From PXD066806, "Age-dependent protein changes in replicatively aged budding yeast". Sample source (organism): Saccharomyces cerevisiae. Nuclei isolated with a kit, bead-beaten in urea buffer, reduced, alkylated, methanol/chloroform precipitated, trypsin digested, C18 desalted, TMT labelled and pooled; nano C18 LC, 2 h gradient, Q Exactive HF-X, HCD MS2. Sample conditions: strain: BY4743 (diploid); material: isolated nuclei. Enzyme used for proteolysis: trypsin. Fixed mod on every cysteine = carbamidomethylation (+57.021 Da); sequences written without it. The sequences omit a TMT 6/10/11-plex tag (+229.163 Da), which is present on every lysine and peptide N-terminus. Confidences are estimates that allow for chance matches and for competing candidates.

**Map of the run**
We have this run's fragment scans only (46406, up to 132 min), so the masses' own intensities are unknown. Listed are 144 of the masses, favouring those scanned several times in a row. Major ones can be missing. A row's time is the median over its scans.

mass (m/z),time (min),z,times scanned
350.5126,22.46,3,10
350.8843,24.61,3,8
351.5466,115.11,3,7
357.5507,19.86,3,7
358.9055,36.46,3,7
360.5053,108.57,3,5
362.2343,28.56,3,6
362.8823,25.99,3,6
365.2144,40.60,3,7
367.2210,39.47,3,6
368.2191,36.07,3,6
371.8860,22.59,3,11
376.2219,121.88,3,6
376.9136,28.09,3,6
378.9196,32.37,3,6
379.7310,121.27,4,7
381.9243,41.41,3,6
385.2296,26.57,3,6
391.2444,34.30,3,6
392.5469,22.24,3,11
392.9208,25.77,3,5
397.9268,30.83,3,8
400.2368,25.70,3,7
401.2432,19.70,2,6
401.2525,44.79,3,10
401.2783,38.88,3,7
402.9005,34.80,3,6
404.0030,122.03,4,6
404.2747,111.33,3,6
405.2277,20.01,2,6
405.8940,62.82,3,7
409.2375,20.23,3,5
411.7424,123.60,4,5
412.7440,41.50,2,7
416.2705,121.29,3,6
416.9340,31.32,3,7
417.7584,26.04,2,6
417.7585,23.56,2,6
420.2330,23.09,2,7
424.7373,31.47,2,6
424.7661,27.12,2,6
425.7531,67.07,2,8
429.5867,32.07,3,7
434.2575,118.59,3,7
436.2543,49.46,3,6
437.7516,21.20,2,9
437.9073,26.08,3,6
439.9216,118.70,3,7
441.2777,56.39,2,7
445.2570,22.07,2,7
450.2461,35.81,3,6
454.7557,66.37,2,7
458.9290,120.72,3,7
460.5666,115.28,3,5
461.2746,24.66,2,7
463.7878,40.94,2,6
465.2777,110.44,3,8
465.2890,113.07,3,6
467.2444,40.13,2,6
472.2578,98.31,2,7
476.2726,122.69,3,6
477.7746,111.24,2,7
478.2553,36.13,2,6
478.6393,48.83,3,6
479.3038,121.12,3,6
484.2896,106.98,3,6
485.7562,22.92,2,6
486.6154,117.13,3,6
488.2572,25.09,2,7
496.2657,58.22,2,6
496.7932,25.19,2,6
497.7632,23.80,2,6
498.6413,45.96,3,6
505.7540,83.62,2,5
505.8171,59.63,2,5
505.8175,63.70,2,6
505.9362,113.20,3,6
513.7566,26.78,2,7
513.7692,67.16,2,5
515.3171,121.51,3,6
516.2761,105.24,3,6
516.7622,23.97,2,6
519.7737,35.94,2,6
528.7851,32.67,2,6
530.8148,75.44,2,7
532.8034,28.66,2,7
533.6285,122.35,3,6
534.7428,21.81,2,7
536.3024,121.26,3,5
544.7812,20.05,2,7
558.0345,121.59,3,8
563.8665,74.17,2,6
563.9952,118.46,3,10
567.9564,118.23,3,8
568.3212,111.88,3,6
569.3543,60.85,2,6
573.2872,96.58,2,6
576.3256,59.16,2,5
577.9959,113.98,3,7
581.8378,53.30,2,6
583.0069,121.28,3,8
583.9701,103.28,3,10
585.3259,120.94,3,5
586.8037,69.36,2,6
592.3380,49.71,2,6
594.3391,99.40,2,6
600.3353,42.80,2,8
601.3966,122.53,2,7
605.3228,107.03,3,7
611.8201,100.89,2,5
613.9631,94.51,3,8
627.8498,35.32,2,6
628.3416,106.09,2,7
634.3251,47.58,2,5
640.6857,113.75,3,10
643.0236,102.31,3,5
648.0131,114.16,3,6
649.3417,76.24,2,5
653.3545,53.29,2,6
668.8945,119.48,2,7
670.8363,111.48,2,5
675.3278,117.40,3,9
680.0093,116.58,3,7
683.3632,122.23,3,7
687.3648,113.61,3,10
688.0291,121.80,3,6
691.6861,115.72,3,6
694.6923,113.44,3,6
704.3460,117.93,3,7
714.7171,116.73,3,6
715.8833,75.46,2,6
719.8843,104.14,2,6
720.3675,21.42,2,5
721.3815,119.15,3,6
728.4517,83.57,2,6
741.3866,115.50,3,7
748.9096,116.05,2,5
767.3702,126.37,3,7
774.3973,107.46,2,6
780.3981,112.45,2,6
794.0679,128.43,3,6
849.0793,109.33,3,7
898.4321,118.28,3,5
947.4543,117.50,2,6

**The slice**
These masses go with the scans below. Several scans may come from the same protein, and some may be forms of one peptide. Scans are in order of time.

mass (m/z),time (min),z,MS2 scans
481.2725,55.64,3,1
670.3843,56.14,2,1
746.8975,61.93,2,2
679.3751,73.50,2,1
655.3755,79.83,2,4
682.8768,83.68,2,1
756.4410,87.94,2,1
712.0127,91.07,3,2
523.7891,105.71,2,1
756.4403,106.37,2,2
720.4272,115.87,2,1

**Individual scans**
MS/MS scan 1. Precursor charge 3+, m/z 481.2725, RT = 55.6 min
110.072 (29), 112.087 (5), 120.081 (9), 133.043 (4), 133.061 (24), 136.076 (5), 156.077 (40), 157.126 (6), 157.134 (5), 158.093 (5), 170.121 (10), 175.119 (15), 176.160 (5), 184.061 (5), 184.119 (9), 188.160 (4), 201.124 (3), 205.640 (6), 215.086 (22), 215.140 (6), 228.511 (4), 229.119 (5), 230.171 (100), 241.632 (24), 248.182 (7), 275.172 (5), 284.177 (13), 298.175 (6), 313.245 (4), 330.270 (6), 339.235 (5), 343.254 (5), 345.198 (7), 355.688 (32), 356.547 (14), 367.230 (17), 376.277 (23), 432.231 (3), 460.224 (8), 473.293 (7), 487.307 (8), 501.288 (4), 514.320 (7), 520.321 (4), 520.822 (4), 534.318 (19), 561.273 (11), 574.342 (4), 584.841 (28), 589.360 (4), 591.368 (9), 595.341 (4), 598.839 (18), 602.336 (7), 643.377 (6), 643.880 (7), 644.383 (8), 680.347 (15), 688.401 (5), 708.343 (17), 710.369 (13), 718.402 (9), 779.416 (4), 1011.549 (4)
Peptide call: HDLDKEIN (confidence 99%)
Assignments:
110.072 29 immonium H
112.087 5 unknown
120.081 9 unknown
133.043 4 unknown
133.061 24 y1+
136.076 5 unknown
156.077 40 unknown
157.126 6 unknown
157.134 5 unknown
158.093 5 unknown
170.121 10 unknown
175.119 15 unknown
176.160 5 unknown
184.061 5 unknown
184.119 9 b1++
188.160 4 unknown
201.124 3 unknown
205.640 6 unknown
215.086 22 unknown
215.140 6 unknown
228.511 4 unknown
229.119 5 y2-NH3+
230.171 100 intact tag
241.632 24 b2++
248.182 7 unknown
275.172 5 unknown
284.177 13 unknown
298.175 6 b3++
313.245 4 unknown
330.270 6 unknown
339.235 5 a1+
343.254 5 unknown
345.198 7 unknown
355.688 32 b4++
356.547 14 unknown
367.230 17 b1+
376.277 23 unknown
432.231 3 unknown
460.224 8 unknown
473.293 7 unknown
487.307 8 unknown
501.288 4 unknown
514.320 7 unknown
520.321 4 unknown
520.822 4 unknown
534.318 19 b5++
561.273 11 unknown
574.342 4 unknown
584.841 28 unknown
589.360 4 unknown
591.368 9 unknown
595.341 4 b3+
598.839 18 b6++
602.336 7 DKE internal
643.377 6 unknown
643.880 7 unknown
644.383 8 unknown
680.347 15 unknown
688.401 5 unknown
708.343 17 unknown
710.369 13 b4+
718.402 9 unknown
779.416 4 unknown
1011.549 4 unknown

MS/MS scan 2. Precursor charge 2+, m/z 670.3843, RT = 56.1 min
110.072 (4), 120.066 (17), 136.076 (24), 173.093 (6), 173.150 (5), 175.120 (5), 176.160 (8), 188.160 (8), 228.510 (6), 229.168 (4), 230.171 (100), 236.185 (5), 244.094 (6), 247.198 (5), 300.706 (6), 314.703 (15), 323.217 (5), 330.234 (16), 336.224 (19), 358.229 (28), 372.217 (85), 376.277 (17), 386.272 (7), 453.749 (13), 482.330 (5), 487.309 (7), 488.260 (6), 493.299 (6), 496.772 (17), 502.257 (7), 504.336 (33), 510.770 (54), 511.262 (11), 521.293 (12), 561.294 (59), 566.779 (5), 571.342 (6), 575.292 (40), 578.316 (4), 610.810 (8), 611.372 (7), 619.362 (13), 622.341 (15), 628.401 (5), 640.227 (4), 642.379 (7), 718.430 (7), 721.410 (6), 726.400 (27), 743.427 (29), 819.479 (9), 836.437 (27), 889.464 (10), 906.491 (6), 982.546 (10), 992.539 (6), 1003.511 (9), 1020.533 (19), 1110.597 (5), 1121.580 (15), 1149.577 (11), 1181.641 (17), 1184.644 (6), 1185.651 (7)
Peptide call: QYTVDQK (confidence 99%)
Assignments:
110.072 4 unknown
120.066 17 unknown
136.076 24 immonium Y
173.093 6 unknown
173.150 5 unknown
175.120 5 unknown
176.160 8 unknown
188.160 8 unknown
228.510 6 unknown
229.168 4 unknown
230.171 100 intact tag
236.185 5 unknown
244.094 6 unknown
247.198 5 unknown
300.706 6 unknown
314.703 15 unknown
323.217 5 unknown
330.234 16 a1+
336.224 19 unknown
358.229 28 b1+
372.217 85 unknown
376.277 17 y1+
386.272 7 unknown
453.749 13 unknown
482.330 5 unknown
487.309 7 y2-NH3+
488.260 6 unknown
493.299 6 a2+
496.772 17 unknown
502.257 7 unknown
504.336 33 y2+
510.770 54 unknown
511.262 11 unknown
521.293 12 b2+
561.294 59 unknown
566.779 5 unknown
571.342 6 unknown
575.292 40 unknown
578.316 4 unknown
610.810 8 unknown
611.372 7 unknown
619.362 13 y3+
622.341 15 b3+
628.401 5 unknown
640.227 4 unknown
642.379 7 unknown
718.430 7 y4+
721.410 6 b4+
726.400 27 unknown
743.427 29 unknown
819.479 9 y5+
836.437 27 b5+
889.464 10 unknown
906.491 6 unknown
982.546 10 y6+
992.539 6 unknown
1003.511 9 unknown
1020.533 19 unknown
1110.597 5 unknown
1121.580 15 unknown
1149.577 11 unknown
1181.641 17 unknown
1184.644 6 unknown
1185.651 7 unknown

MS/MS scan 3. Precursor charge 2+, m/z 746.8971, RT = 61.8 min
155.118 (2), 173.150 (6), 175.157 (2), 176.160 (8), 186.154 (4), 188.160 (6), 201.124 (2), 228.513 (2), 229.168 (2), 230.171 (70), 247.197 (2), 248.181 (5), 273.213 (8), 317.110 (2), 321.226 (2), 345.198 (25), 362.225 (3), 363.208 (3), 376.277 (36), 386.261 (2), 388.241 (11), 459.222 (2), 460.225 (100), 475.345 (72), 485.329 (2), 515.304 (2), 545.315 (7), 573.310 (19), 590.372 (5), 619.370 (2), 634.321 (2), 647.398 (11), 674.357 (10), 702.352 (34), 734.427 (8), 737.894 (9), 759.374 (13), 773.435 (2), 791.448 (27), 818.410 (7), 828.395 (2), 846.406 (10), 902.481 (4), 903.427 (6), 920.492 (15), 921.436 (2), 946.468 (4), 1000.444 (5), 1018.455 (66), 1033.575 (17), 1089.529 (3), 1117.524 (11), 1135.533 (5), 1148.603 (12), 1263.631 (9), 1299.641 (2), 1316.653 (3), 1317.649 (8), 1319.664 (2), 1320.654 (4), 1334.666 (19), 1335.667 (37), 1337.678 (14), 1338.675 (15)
Peptide call: DDIEGSGDVK (confidence 99%)
Assignments:
155.118 2 unknown
173.150 6 unknown
175.157 2 unknown
176.160 8 unknown
186.154 4 unknown
188.160 6 unknown
201.124 2 unknown
228.513 2 unknown
229.168 2 unknown
230.171 70 intact tag
247.197 2 unknown
248.181 5 unknown
273.213 8 unknown
317.110 2 GSGD internal
321.226 2 unknown
345.198 25 b1+
362.225 3 unknown
363.208 3 unknown
376.277 36 y1+
386.261 2 unknown
388.241 11 unknown
459.222 2 unknown
460.225 100 b2+
475.345 72 y2+
485.329 2 unknown
515.304 2 unknown
545.315 7 a3+
573.310 19 b3+
590.372 5 y3+
619.370 2 unknown
634.321 2 unknown
647.398 11 y4+
674.357 10 a4+
702.352 34 b4+
734.427 8 y5+
737.894 9 p-H2O++
759.374 13 b5+
773.435 2 y6-H2O+
791.448 27 y6+
818.410 7 a6+
828.395 2 b6-H2O+
846.406 10 b6+
902.481 4 y7-H2O+
903.427 6 b7+
920.492 15 y7+
921.436 2 unknown
946.468 4 unknown
1000.444 5 b8-H2O+
1018.455 66 b8+
1033.575 17 y8+
1089.529 3 a9+
1117.524 11 b9+
1135.533 5 unknown
1148.603 12 y9+
1263.631 9 unknown
1299.641 2 unknown
1316.653 3 unknown
1317.649 8 unknown
1319.664 2 unknown
1320.654 4 unknown
1334.666 19 unknown
1335.667 37 unknown
1337.678 14 unknown
1338.675 15 unknown

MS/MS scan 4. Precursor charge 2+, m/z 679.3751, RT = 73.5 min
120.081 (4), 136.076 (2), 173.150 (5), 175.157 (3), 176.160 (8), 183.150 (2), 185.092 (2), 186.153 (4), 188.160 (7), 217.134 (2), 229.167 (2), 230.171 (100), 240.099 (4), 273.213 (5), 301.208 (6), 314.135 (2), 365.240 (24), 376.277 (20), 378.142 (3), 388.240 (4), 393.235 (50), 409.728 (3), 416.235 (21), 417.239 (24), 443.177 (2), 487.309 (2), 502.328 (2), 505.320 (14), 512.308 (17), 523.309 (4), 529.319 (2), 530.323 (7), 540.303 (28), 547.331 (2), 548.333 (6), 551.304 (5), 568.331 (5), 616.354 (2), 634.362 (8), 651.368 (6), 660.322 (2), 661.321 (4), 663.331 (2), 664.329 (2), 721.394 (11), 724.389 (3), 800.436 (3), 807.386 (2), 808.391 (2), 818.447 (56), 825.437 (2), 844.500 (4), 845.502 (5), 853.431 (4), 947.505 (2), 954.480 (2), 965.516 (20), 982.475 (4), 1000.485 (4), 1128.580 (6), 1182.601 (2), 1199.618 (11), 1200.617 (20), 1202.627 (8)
Peptide call: YFPSEEK (confidence 99%)
Assignments:
120.081 4 immonium F
136.076 2 immonium Y
173.150 5 unknown
175.157 3 unknown
176.160 8 unknown
183.150 2 unknown
185.092 2 PS internal
186.153 4 unknown
188.160 7 unknown
217.134 2 unknown
229.167 2 unknown
230.171 100 intact tag
240.099 4 unknown
273.213 5 unknown
301.208 6 unknown
314.135 2 PSE internal
365.240 24 a1+
376.277 20 y1+
378.142 3 unknown
388.240 4 unknown
393.235 50 b1+
409.728 3 y5++
416.235 21 unknown
417.239 24 unknown
443.177 2 PSEE internal
487.309 2 y2-H2O+
502.328 2 unknown
505.320 14 y2+
512.308 17 a2+
523.309 4 unknown
529.319 2 unknown
530.323 7 unknown
540.303 28 b2+
547.331 2 unknown
548.333 6 unknown
551.304 5 unknown
568.331 5 unknown
616.354 2 y3-H2O+
634.362 8 y3+
651.368 6 unknown
660.322 2 unknown
661.321 4 unknown
663.331 2 unknown
664.329 2 unknown
721.394 11 y4+
724.389 3 b4+
800.436 3 y5-H2O+
807.386 2 unknown
808.391 2 unknown
818.447 56 y5+
825.437 2 a5+
844.500 4 unknown
845.502 5 unknown
853.431 4 b5+
947.505 2 y6-H2O+
954.480 2 a6+
965.516 20 y6+
982.475 4 b6+
1000.485 4 unknown
1128.580 6 unknown
1182.601 2 unknown
1199.618 11 unknown
1200.617 20 unknown
1202.627 8 unknown

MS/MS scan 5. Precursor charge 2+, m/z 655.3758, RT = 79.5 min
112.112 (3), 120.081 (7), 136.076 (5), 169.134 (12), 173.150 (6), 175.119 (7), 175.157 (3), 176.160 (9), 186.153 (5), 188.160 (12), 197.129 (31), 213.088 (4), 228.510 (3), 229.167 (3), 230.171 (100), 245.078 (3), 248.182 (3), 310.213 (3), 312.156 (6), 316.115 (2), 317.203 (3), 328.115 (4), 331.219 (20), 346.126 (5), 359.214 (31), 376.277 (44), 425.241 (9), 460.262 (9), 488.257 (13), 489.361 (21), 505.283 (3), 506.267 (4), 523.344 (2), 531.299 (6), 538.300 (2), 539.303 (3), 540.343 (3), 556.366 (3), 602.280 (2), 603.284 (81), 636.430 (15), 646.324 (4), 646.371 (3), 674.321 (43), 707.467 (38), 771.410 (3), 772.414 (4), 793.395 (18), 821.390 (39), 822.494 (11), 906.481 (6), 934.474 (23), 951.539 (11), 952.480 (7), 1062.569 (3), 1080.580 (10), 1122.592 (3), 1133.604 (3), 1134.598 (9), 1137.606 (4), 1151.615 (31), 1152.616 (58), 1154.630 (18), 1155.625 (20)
Peptide call: EEDAFLK (confidence 99%)
Assignments:
112.112 3 unknown
120.081 7 immonium F
136.076 5 unknown
169.134 12 unknown
173.150 6 unknown
175.119 7 unknown
175.157 3 unknown
176.160 9 unknown
186.153 5 unknown
188.160 12 unknown
197.129 31 unknown
213.088 4 unknown
228.510 3 unknown
229.167 3 unknown
230.171 100 intact tag
245.078 3 ED internal
248.182 3 unknown
310.213 3 unknown
312.156 6 unknown
316.115 2 EDA internal
317.203 3 unknown
328.115 4 unknown
331.219 20 a1+
346.126 5 unknown
359.214 31 b1+
376.277 44 y1+
425.241 9 unknown
460.262 9 a2+
488.257 13 b2+
489.361 21 y2+
505.283 3 unknown
506.267 4 unknown
523.344 2 unknown
531.299 6 unknown
538.300 2 unknown
539.303 3 unknown
540.343 3 unknown
556.366 3 unknown
602.280 2 unknown
603.284 81 b3+
636.430 15 y3+
646.324 4 a4+
646.371 3 p-H2O++
674.321 43 b4+
707.467 38 y4+
771.410 3 unknown
772.414 4 unknown
793.395 18 a5+
821.390 39 b5+
822.494 11 y5+
906.481 6 a6+
934.474 23 b6+
951.539 11 y6+
952.480 7 unknown
1062.569 3 unknown
1080.580 10 unknown
1122.592 3 unknown
1133.604 3 unknown
1134.598 9 unknown
1137.606 4 unknown
1151.615 31 unknown
1152.616 58 unknown
1154.630 18 unknown
1155.625 20 unknown

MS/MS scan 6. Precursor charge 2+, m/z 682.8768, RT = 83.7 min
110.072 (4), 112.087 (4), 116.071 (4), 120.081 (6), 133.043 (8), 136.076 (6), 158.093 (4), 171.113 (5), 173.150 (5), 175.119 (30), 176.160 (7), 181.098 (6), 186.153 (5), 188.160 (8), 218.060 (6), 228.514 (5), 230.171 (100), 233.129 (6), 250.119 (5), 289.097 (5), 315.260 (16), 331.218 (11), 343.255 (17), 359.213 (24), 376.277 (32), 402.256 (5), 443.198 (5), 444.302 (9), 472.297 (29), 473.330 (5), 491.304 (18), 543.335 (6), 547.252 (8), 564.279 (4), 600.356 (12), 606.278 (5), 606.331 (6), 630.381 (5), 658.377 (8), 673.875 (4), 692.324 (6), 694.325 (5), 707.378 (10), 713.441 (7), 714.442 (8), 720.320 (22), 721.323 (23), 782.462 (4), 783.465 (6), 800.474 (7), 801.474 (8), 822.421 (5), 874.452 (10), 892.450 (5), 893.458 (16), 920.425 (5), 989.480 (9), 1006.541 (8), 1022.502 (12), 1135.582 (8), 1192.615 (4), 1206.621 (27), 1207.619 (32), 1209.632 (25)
Peptide call: IEWTDDK (confidence 99%)
Assignments:
110.072 4 unknown
112.087 4 unknown
116.071 4 unknown
120.081 6 unknown
133.043 8 unknown
136.076 6 unknown
158.093 4 unknown
171.113 5 unknown
173.150 5 unknown
175.119 30 unknown
176.160 7 unknown
181.098 6 unknown
186.153 5 unknown
188.160 8 unknown
218.060 6 unknown
228.514 5 unknown
230.171 100 intact tag
233.129 6 unknown
250.119 5 unknown
289.097 5 unknown
315.260 16 a1+
331.218 11 unknown
343.255 17 b1+
359.213 24 unknown
376.277 32 y1+
402.256 5 unknown
443.198 5 unknown
444.302 9 a2+
472.297 29 b2+
473.330 5 unknown
491.304 18 y2+
543.335 6 unknown
547.252 8 unknown
564.279 4 unknown
600.356 12 unknown
606.278 5 unknown
606.331 6 y3+
630.381 5 a3+
658.377 8 b3+
673.875 4 p-H2O++
692.324 6 unknown
694.325 5 unknown
707.378 10 y4+
713.441 7 unknown
714.442 8 unknown
720.320 22 unknown
721.323 23 unknown
782.462 4 unknown
783.465 6 unknown
800.474 7 unknown
801.474 8 unknown
822.421 5 unknown
874.452 10 b5+
892.450 5 unknown
893.458 16 y5+
920.425 5 unknown
989.480 9 b6+
1006.541 8 unknown
1022.502 12 y6+
1135.582 8 unknown
1192.615 4 unknown
1206.621 27 unknown
1207.619 32 unknown
1209.632 25 unknown

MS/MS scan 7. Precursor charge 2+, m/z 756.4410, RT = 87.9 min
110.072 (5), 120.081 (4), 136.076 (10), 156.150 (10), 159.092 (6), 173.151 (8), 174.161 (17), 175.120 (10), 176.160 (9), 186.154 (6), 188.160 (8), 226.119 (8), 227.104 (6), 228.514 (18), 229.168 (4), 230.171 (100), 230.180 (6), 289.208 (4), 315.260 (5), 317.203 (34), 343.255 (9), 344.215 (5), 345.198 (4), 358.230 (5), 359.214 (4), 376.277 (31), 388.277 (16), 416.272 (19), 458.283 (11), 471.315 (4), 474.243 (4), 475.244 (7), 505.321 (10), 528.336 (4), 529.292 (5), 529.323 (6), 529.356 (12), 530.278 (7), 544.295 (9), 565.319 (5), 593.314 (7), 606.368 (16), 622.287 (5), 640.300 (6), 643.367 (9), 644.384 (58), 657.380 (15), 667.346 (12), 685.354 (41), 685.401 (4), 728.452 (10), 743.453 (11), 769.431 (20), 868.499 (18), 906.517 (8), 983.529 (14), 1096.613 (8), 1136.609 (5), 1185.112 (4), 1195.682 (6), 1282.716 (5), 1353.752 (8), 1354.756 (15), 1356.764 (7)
Peptide call: SVIDVYTEK (confidence 99%)
Assignments:
110.072 5 unknown
120.081 4 unknown
136.076 10 immonium Y
156.150 10 unknown
159.092 6 unknown
173.151 8 unknown
174.161 17 unknown
175.120 10 unknown
176.160 9 unknown
186.154 6 unknown
188.160 8 unknown
226.119 8 unknown
227.104 6 unknown
228.514 18 unknown
229.168 4 unknown
230.171 100 intact tag
230.180 6 unknown
289.208 4 a1+
315.260 5 unknown
317.203 34 b1+
343.255 9 unknown
344.215 5 unknown
345.198 4 unknown
358.230 5 unknown
359.214 4 unknown
376.277 31 y1+
388.277 16 a2+
416.272 19 b2+
458.283 11 unknown
471.315 4 unknown
474.243 4 unknown
475.244 7 unknown
505.321 10 y2+
528.336 4 unknown
529.292 5 unknown
529.323 6 unknown
529.356 12 b3+
530.278 7 unknown
544.295 9 unknown
565.319 5 unknown
593.314 7 unknown
606.368 16 y3+
622.287 5 unknown
640.300 6 unknown
643.367 9 unknown
644.384 58 b4+
657.380 15 unknown
667.346 12 unknown
685.354 41 unknown
685.401 4 unknown
728.452 10 unknown
743.453 11 b5+
769.431 20 y4+
868.499 18 y5+
906.517 8 b6+
983.529 14 y6+
1096.613 8 y7+
1136.609 5 b8+
1185.112 4 unknown
1195.682 6 y8+
1282.716 5 unknown
1353.752 8 unknown
1354.756 15 unknown
1356.764 7 unknown

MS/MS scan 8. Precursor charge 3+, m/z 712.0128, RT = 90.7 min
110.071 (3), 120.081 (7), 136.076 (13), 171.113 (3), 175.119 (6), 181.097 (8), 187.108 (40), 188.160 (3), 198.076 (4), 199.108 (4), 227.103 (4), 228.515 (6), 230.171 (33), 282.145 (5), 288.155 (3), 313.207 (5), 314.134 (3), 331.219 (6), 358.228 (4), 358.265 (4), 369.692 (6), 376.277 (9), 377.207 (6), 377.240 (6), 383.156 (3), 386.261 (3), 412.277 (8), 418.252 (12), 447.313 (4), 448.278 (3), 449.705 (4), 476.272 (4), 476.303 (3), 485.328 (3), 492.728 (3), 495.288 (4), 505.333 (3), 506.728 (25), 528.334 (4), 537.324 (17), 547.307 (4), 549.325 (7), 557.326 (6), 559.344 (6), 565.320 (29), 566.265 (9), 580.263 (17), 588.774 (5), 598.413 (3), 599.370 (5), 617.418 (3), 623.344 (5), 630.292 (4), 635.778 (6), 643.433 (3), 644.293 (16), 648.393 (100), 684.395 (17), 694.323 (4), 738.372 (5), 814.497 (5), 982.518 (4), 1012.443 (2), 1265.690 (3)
Peptide call: QHQDCNFQVVYPTTPA (confidence 99%)
Assignments:
110.071 3 immonium H
120.081 7 immonium F
136.076 13 immonium Y
171.113 3 unknown
175.119 6 unknown
181.097 8 unknown
187.108 40 y2+
188.160 3 unknown
198.076 4 unknown
199.108 4 unknown
227.103 4 unknown
228.515 6 unknown
230.171 33 intact tag
282.145 5 unknown
288.155 3 y3+
313.207 5 unknown
314.134 3 unknown
331.219 6 unknown
358.228 4 b1+
358.265 4 unknown
369.692 6 b4++
376.277 9 unknown
377.207 6 unknown
377.240 6 unknown
383.156 3 unknown
386.261 3 unknown
412.277 8 unknown
418.252 12 unknown
447.313 4 unknown
448.278 3 unknown
449.705 4 b5++
476.272 4 unknown
476.303 3 unknown
485.328 3 unknown
492.728 3 unknown
495.288 4 b2+
505.333 3 unknown
506.728 25 b6++
528.334 4 unknown
537.324 17 unknown
547.307 4 unknown
549.325 7 unknown
557.326 6 unknown
559.344 6 unknown
565.320 29 unknown
566.265 9 unknown
580.263 17 b7++
588.774 5 unknown
598.413 3 unknown
599.370 5 unknown
617.418 3 unknown
623.344 5 b3+
630.292 4 unknown
635.778 6 b8-NH3++
643.433 3 unknown
644.293 16 b8++
648.393 100 unknown
684.395 17 unknown
694.323 4 unknown
738.372 5 b4+
814.497 5 unknown
982.518 4 unknown
1012.443 2 b6+
1265.690 3 unknown

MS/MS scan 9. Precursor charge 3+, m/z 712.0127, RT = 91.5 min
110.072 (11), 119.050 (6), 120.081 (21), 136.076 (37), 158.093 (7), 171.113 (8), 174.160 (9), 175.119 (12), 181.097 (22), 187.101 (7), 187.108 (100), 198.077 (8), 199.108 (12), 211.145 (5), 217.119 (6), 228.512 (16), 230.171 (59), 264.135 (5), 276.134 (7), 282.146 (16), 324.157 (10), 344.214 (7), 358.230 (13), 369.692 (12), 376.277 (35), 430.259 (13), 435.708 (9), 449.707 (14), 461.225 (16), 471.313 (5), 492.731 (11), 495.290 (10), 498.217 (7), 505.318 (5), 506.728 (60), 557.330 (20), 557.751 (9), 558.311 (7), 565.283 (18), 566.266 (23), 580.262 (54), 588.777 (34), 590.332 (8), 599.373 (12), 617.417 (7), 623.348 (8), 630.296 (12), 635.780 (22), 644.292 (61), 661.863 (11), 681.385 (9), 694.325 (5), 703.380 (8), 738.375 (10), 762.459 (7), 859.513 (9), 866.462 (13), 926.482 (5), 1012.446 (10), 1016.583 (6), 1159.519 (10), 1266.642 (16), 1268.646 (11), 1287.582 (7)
Same precursor as scan 8. The peaks in common include that scan's b4+, b4++, b5++, b6+, b6++, b7++, b8++ and y2+.
Peptide call: QHQDCNFQVVYPTTPA (confidence 99%)
Assignments:
110.072 11 immonium H
119.050 6 unknown
120.081 21 immonium F
136.076 37 immonium Y
158.093 7 unknown
171.113 8 PT-CO internal
174.160 9 unknown
175.119 12 unknown
181.097 22 PT-H2O internal
187.101 7 unknown
187.108 100 y2+
198.077 8 unknown
199.108 12 PT internal
211.145 5 unknown
217.119 6 unknown
228.512 16 unknown
230.171 59 intact tag
264.135 5 unknown
276.134 7 FQ internal
282.146 16 unknown
324.157 10 unknown
344.214 7 unknown
358.230 13 b1+
369.692 12 b4++
376.277 35 unknown
430.259 13 unknown
435.708 9 unknown
449.707 14 b5++
461.225 16 unknown
471.313 5 unknown
492.731 11 unknown
495.290 10 b2+
498.217 7 b6-NH3++
505.318 5 unknown
506.728 60 b6++
557.330 20 unknown
557.751 9 unknown
558.311 7 unknown
565.283 18 unknown
566.266 23 unknown
580.262 54 b7++
588.777 34 unknown
590.332 8 unknown
599.373 12 unknown
617.417 7 unknown
623.348 8 b3+
630.296 12 unknown
635.780 22 b8-NH3++
644.292 61 b8++
661.863 11 unknown
681.385 9 unknown
694.325 5 unknown
703.380 8 unknown
738.375 10 b4+
762.459 7 unknown
859.513 9 unknown
866.462 13 unknown
926.482 5 unknown
1012.446 10 b6+
1016.583 6 unknown
1159.519 10 b7+
1266.642 16 unknown
1268.646 11 unknown
1287.582 7 b8+

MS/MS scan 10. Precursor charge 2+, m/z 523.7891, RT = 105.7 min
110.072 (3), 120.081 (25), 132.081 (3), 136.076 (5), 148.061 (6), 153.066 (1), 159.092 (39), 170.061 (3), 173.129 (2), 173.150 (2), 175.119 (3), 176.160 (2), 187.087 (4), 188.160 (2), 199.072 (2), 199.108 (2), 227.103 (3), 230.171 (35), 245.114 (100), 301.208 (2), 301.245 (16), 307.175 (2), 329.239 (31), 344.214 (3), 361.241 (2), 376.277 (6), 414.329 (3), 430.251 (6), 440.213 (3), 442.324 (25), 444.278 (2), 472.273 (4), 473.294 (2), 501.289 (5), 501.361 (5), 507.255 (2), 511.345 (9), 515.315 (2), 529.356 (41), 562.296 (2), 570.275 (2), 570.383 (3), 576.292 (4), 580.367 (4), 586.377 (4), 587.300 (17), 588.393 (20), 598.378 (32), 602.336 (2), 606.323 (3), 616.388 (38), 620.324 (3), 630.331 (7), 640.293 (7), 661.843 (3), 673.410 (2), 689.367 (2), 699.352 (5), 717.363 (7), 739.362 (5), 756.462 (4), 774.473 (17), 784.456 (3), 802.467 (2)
Peptide call: VLSSWPE (confidence 98%)
Assignments:
110.072 3 unknown
120.081 25 unknown
132.081 3 unknown
136.076 5 unknown
148.061 6 y1+
153.066 1 unknown
159.092 39 immonium W
170.061 3 unknown
173.129 2 unknown
173.150 2 unknown
175.119 3 unknown
176.160 2 unknown
187.087 4 unknown
188.160 2 unknown
199.072 2 unknown
199.108 2 unknown
227.103 3 y2-H2O+
230.171 35 intact tag
245.114 100 y2+
301.208 2 unknown
301.245 16 a1+
307.175 2 unknown
329.239 31 b1+
344.214 3 unknown
361.241 2 unknown
376.277 6 unknown
414.329 3 a2+
430.251 6 unknown
440.213 3 unknown
442.324 25 b2+
444.278 2 unknown
472.273 4 unknown
473.294 2 unknown
501.289 5 unknown
501.361 5 a3+
507.255 2 unknown
511.345 9 b3-H2O+
515.315 2 unknown
529.356 41 b3+
562.296 2 unknown
570.275 2 unknown
570.383 3 unknown
576.292 4 unknown
580.367 4 unknown
586.377 4 unknown
587.300 17 unknown
588.393 20 a4+
598.378 32 b4-H2O+
602.336 2 unknown
606.323 3 unknown
616.388 38 b4+
620.324 3 unknown
630.331 7 unknown
640.293 7 unknown
661.843 3 unknown
673.410 2 unknown
689.367 2 unknown
699.352 5 unknown
717.363 7 unknown
739.362 5 unknown
756.462 4 unknown
774.473 17 a5+
784.456 3 b5-H2O+
802.467 2 b5+

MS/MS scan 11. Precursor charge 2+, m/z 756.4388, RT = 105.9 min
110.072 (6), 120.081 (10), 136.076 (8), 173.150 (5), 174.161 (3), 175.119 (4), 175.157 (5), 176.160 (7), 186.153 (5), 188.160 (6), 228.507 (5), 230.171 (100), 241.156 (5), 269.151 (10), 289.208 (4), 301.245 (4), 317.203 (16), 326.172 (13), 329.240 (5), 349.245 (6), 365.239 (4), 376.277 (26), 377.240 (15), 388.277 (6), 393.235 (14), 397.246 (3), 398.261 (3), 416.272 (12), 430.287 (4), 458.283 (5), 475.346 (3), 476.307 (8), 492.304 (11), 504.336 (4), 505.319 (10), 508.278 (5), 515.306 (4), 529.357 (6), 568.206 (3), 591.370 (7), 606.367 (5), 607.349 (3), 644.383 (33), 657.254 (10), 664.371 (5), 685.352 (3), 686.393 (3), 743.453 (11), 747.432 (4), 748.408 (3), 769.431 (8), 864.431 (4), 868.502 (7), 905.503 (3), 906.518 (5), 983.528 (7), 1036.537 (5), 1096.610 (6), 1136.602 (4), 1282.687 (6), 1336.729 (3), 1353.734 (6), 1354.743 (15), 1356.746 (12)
Same precursor as scan 7, but 18 min later. Shared peaks include scan 7's b8+, y1+, y2+, y3+, y4+, y5+, y6+ and y7+.
Peptide call: SVIDVYTEK (confidence 99%)
Assignments:
110.072 6 unknown
120.081 10 unknown
136.076 8 immonium Y
173.150 5 unknown
174.161 3 unknown
175.119 4 unknown
175.157 5 unknown
176.160 7 unknown
186.153 5 unknown
188.160 6 unknown
228.507 5 unknown
230.171 100 intact tag
241.156 5 unknown
269.151 10 unknown
289.208 4 a1+
301.245 4 unknown
317.203 16 b1+
326.172 13 unknown
329.240 5 unknown
349.245 6 unknown
365.239 4 unknown
376.277 26 y1+
377.240 15 unknown
388.277 6 a2+
393.235 14 unknown
397.246 3 unknown
398.261 3 b2-H2O+
416.272 12 b2+
430.287 4 unknown
458.283 5 unknown
475.346 3 unknown
476.307 8 unknown
492.304 11 unknown
504.336 4 unknown
505.319 10 y2+
508.278 5 unknown
515.306 4 unknown
529.357 6 b3+
568.206 3 unknown
591.370 7 unknown
606.367 5 y3+
607.349 3 unknown
644.383 33 b4+
657.254 10 unknown
664.371 5 unknown
685.352 3 unknown
686.393 3 unknown
743.453 11 b5+
747.432 4 p-H2O++
748.408 3 unknown
769.431 8 y4+
864.431 4 unknown
868.502 7 y5+
905.503 3 unknown
906.518 5 b6+
983.528 7 y6+
1036.537 5 unknown
1096.610 6 y7+
1136.602 4 b8+
1282.687 6 unknown
1336.729 3 unknown
1353.734 6 unknown
1354.743 15 unknown
1356.746 12 unknown

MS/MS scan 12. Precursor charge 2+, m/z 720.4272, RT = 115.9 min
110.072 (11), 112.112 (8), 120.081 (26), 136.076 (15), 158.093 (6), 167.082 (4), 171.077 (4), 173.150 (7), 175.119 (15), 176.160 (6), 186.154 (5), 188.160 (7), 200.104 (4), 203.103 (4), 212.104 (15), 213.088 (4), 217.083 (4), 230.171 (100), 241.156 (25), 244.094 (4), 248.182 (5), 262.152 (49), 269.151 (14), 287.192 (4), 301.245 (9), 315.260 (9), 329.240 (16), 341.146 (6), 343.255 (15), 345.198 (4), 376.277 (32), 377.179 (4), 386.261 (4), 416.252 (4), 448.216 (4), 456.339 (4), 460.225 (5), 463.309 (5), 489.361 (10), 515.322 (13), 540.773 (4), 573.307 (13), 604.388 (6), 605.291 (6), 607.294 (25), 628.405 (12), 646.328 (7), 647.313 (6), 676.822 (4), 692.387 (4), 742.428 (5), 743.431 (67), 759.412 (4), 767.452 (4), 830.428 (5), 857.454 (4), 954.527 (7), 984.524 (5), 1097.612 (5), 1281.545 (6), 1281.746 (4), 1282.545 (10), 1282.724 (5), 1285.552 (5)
Peptide call: LISEGTFSK (confidence 90%)
Assignments:
110.072 11 unknown
112.112 8 unknown
120.081 26 immonium F
136.076 15 unknown
158.093 6 unknown
167.082 4 unknown
171.077 4 unknown
173.150 7 unknown
175.119 15 unknown
176.160 6 unknown
186.154 5 unknown
188.160 7 unknown
200.104 4 unknown
203.103 4 unknown
212.104 15 unknown
213.088 4 unknown
217.083 4 unknown
230.171 100 intact tag
241.156 25 unknown
244.094 4 unknown
248.182 5 unknown
262.152 49 unknown
269.151 14 unknown
287.192 4 unknown
301.245 9 unknown
315.260 9 a1+
329.240 16 unknown
341.146 6 unknown
343.255 15 b1+
345.198 4 unknown
376.277 32 y1+
377.179 4 unknown
386.261 4 unknown
416.252 4 unknown
448.216 4 unknown
456.339 4 b2+
460.225 5 unknown
463.309 5 y2+
489.361 10 unknown
515.322 13 unknown
540.773 4 unknown
573.307 13 unknown
604.388 6 unknown
605.291 6 unknown
607.294 25 unknown
628.405 12 unknown
646.328 7 unknown
647.313 6 unknown
676.822 4 unknown
692.387 4 unknown
742.428 5 unknown
743.431 67 unknown
759.412 4 unknown
767.452 4 unknown
830.428 5 unknown
857.454 4 unknown
954.527 7 unknown
984.524 5 y7+
1097.612 5 y8+
1281.545 6 unknown
1281.746 4 unknown
1282.545 10 unknown
1282.724 5 unknown
1285.552 5 unknown

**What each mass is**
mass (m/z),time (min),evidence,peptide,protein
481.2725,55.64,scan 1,HDLDKEIN,KGD1
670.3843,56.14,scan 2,QYTVDQK,KGD1
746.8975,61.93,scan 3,DDIEGSGDVK,KGD1
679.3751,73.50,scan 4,YFPSEEK,KGD1
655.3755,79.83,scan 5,EEDAFLK,KGD1
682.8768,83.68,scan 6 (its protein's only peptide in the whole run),IEWTDDK,BNA4 (rests on one peptide)
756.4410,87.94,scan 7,SVIDVYTEK,KGD1
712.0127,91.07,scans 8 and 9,QHQDCNFQVVYPTTPA,KGD1
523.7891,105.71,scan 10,VLSSWPE,KGD1
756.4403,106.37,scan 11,SVIDVYTEK,KGD1
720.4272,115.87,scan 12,LISEGTFSK,KGD1

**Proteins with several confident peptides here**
- Scans 1, 2, 3, 4, 5, 7, 8, 9, 10, 11 and 12: 9 peptides of 2-oxoglutarate dehydrogenase, mitochondrial (KGD1, P20967). These scans cover residues 171-178, 239-245, 334-343, 530-547, 615-621, 802-808, 812-827 and 1002-1008 of its 1014 residues.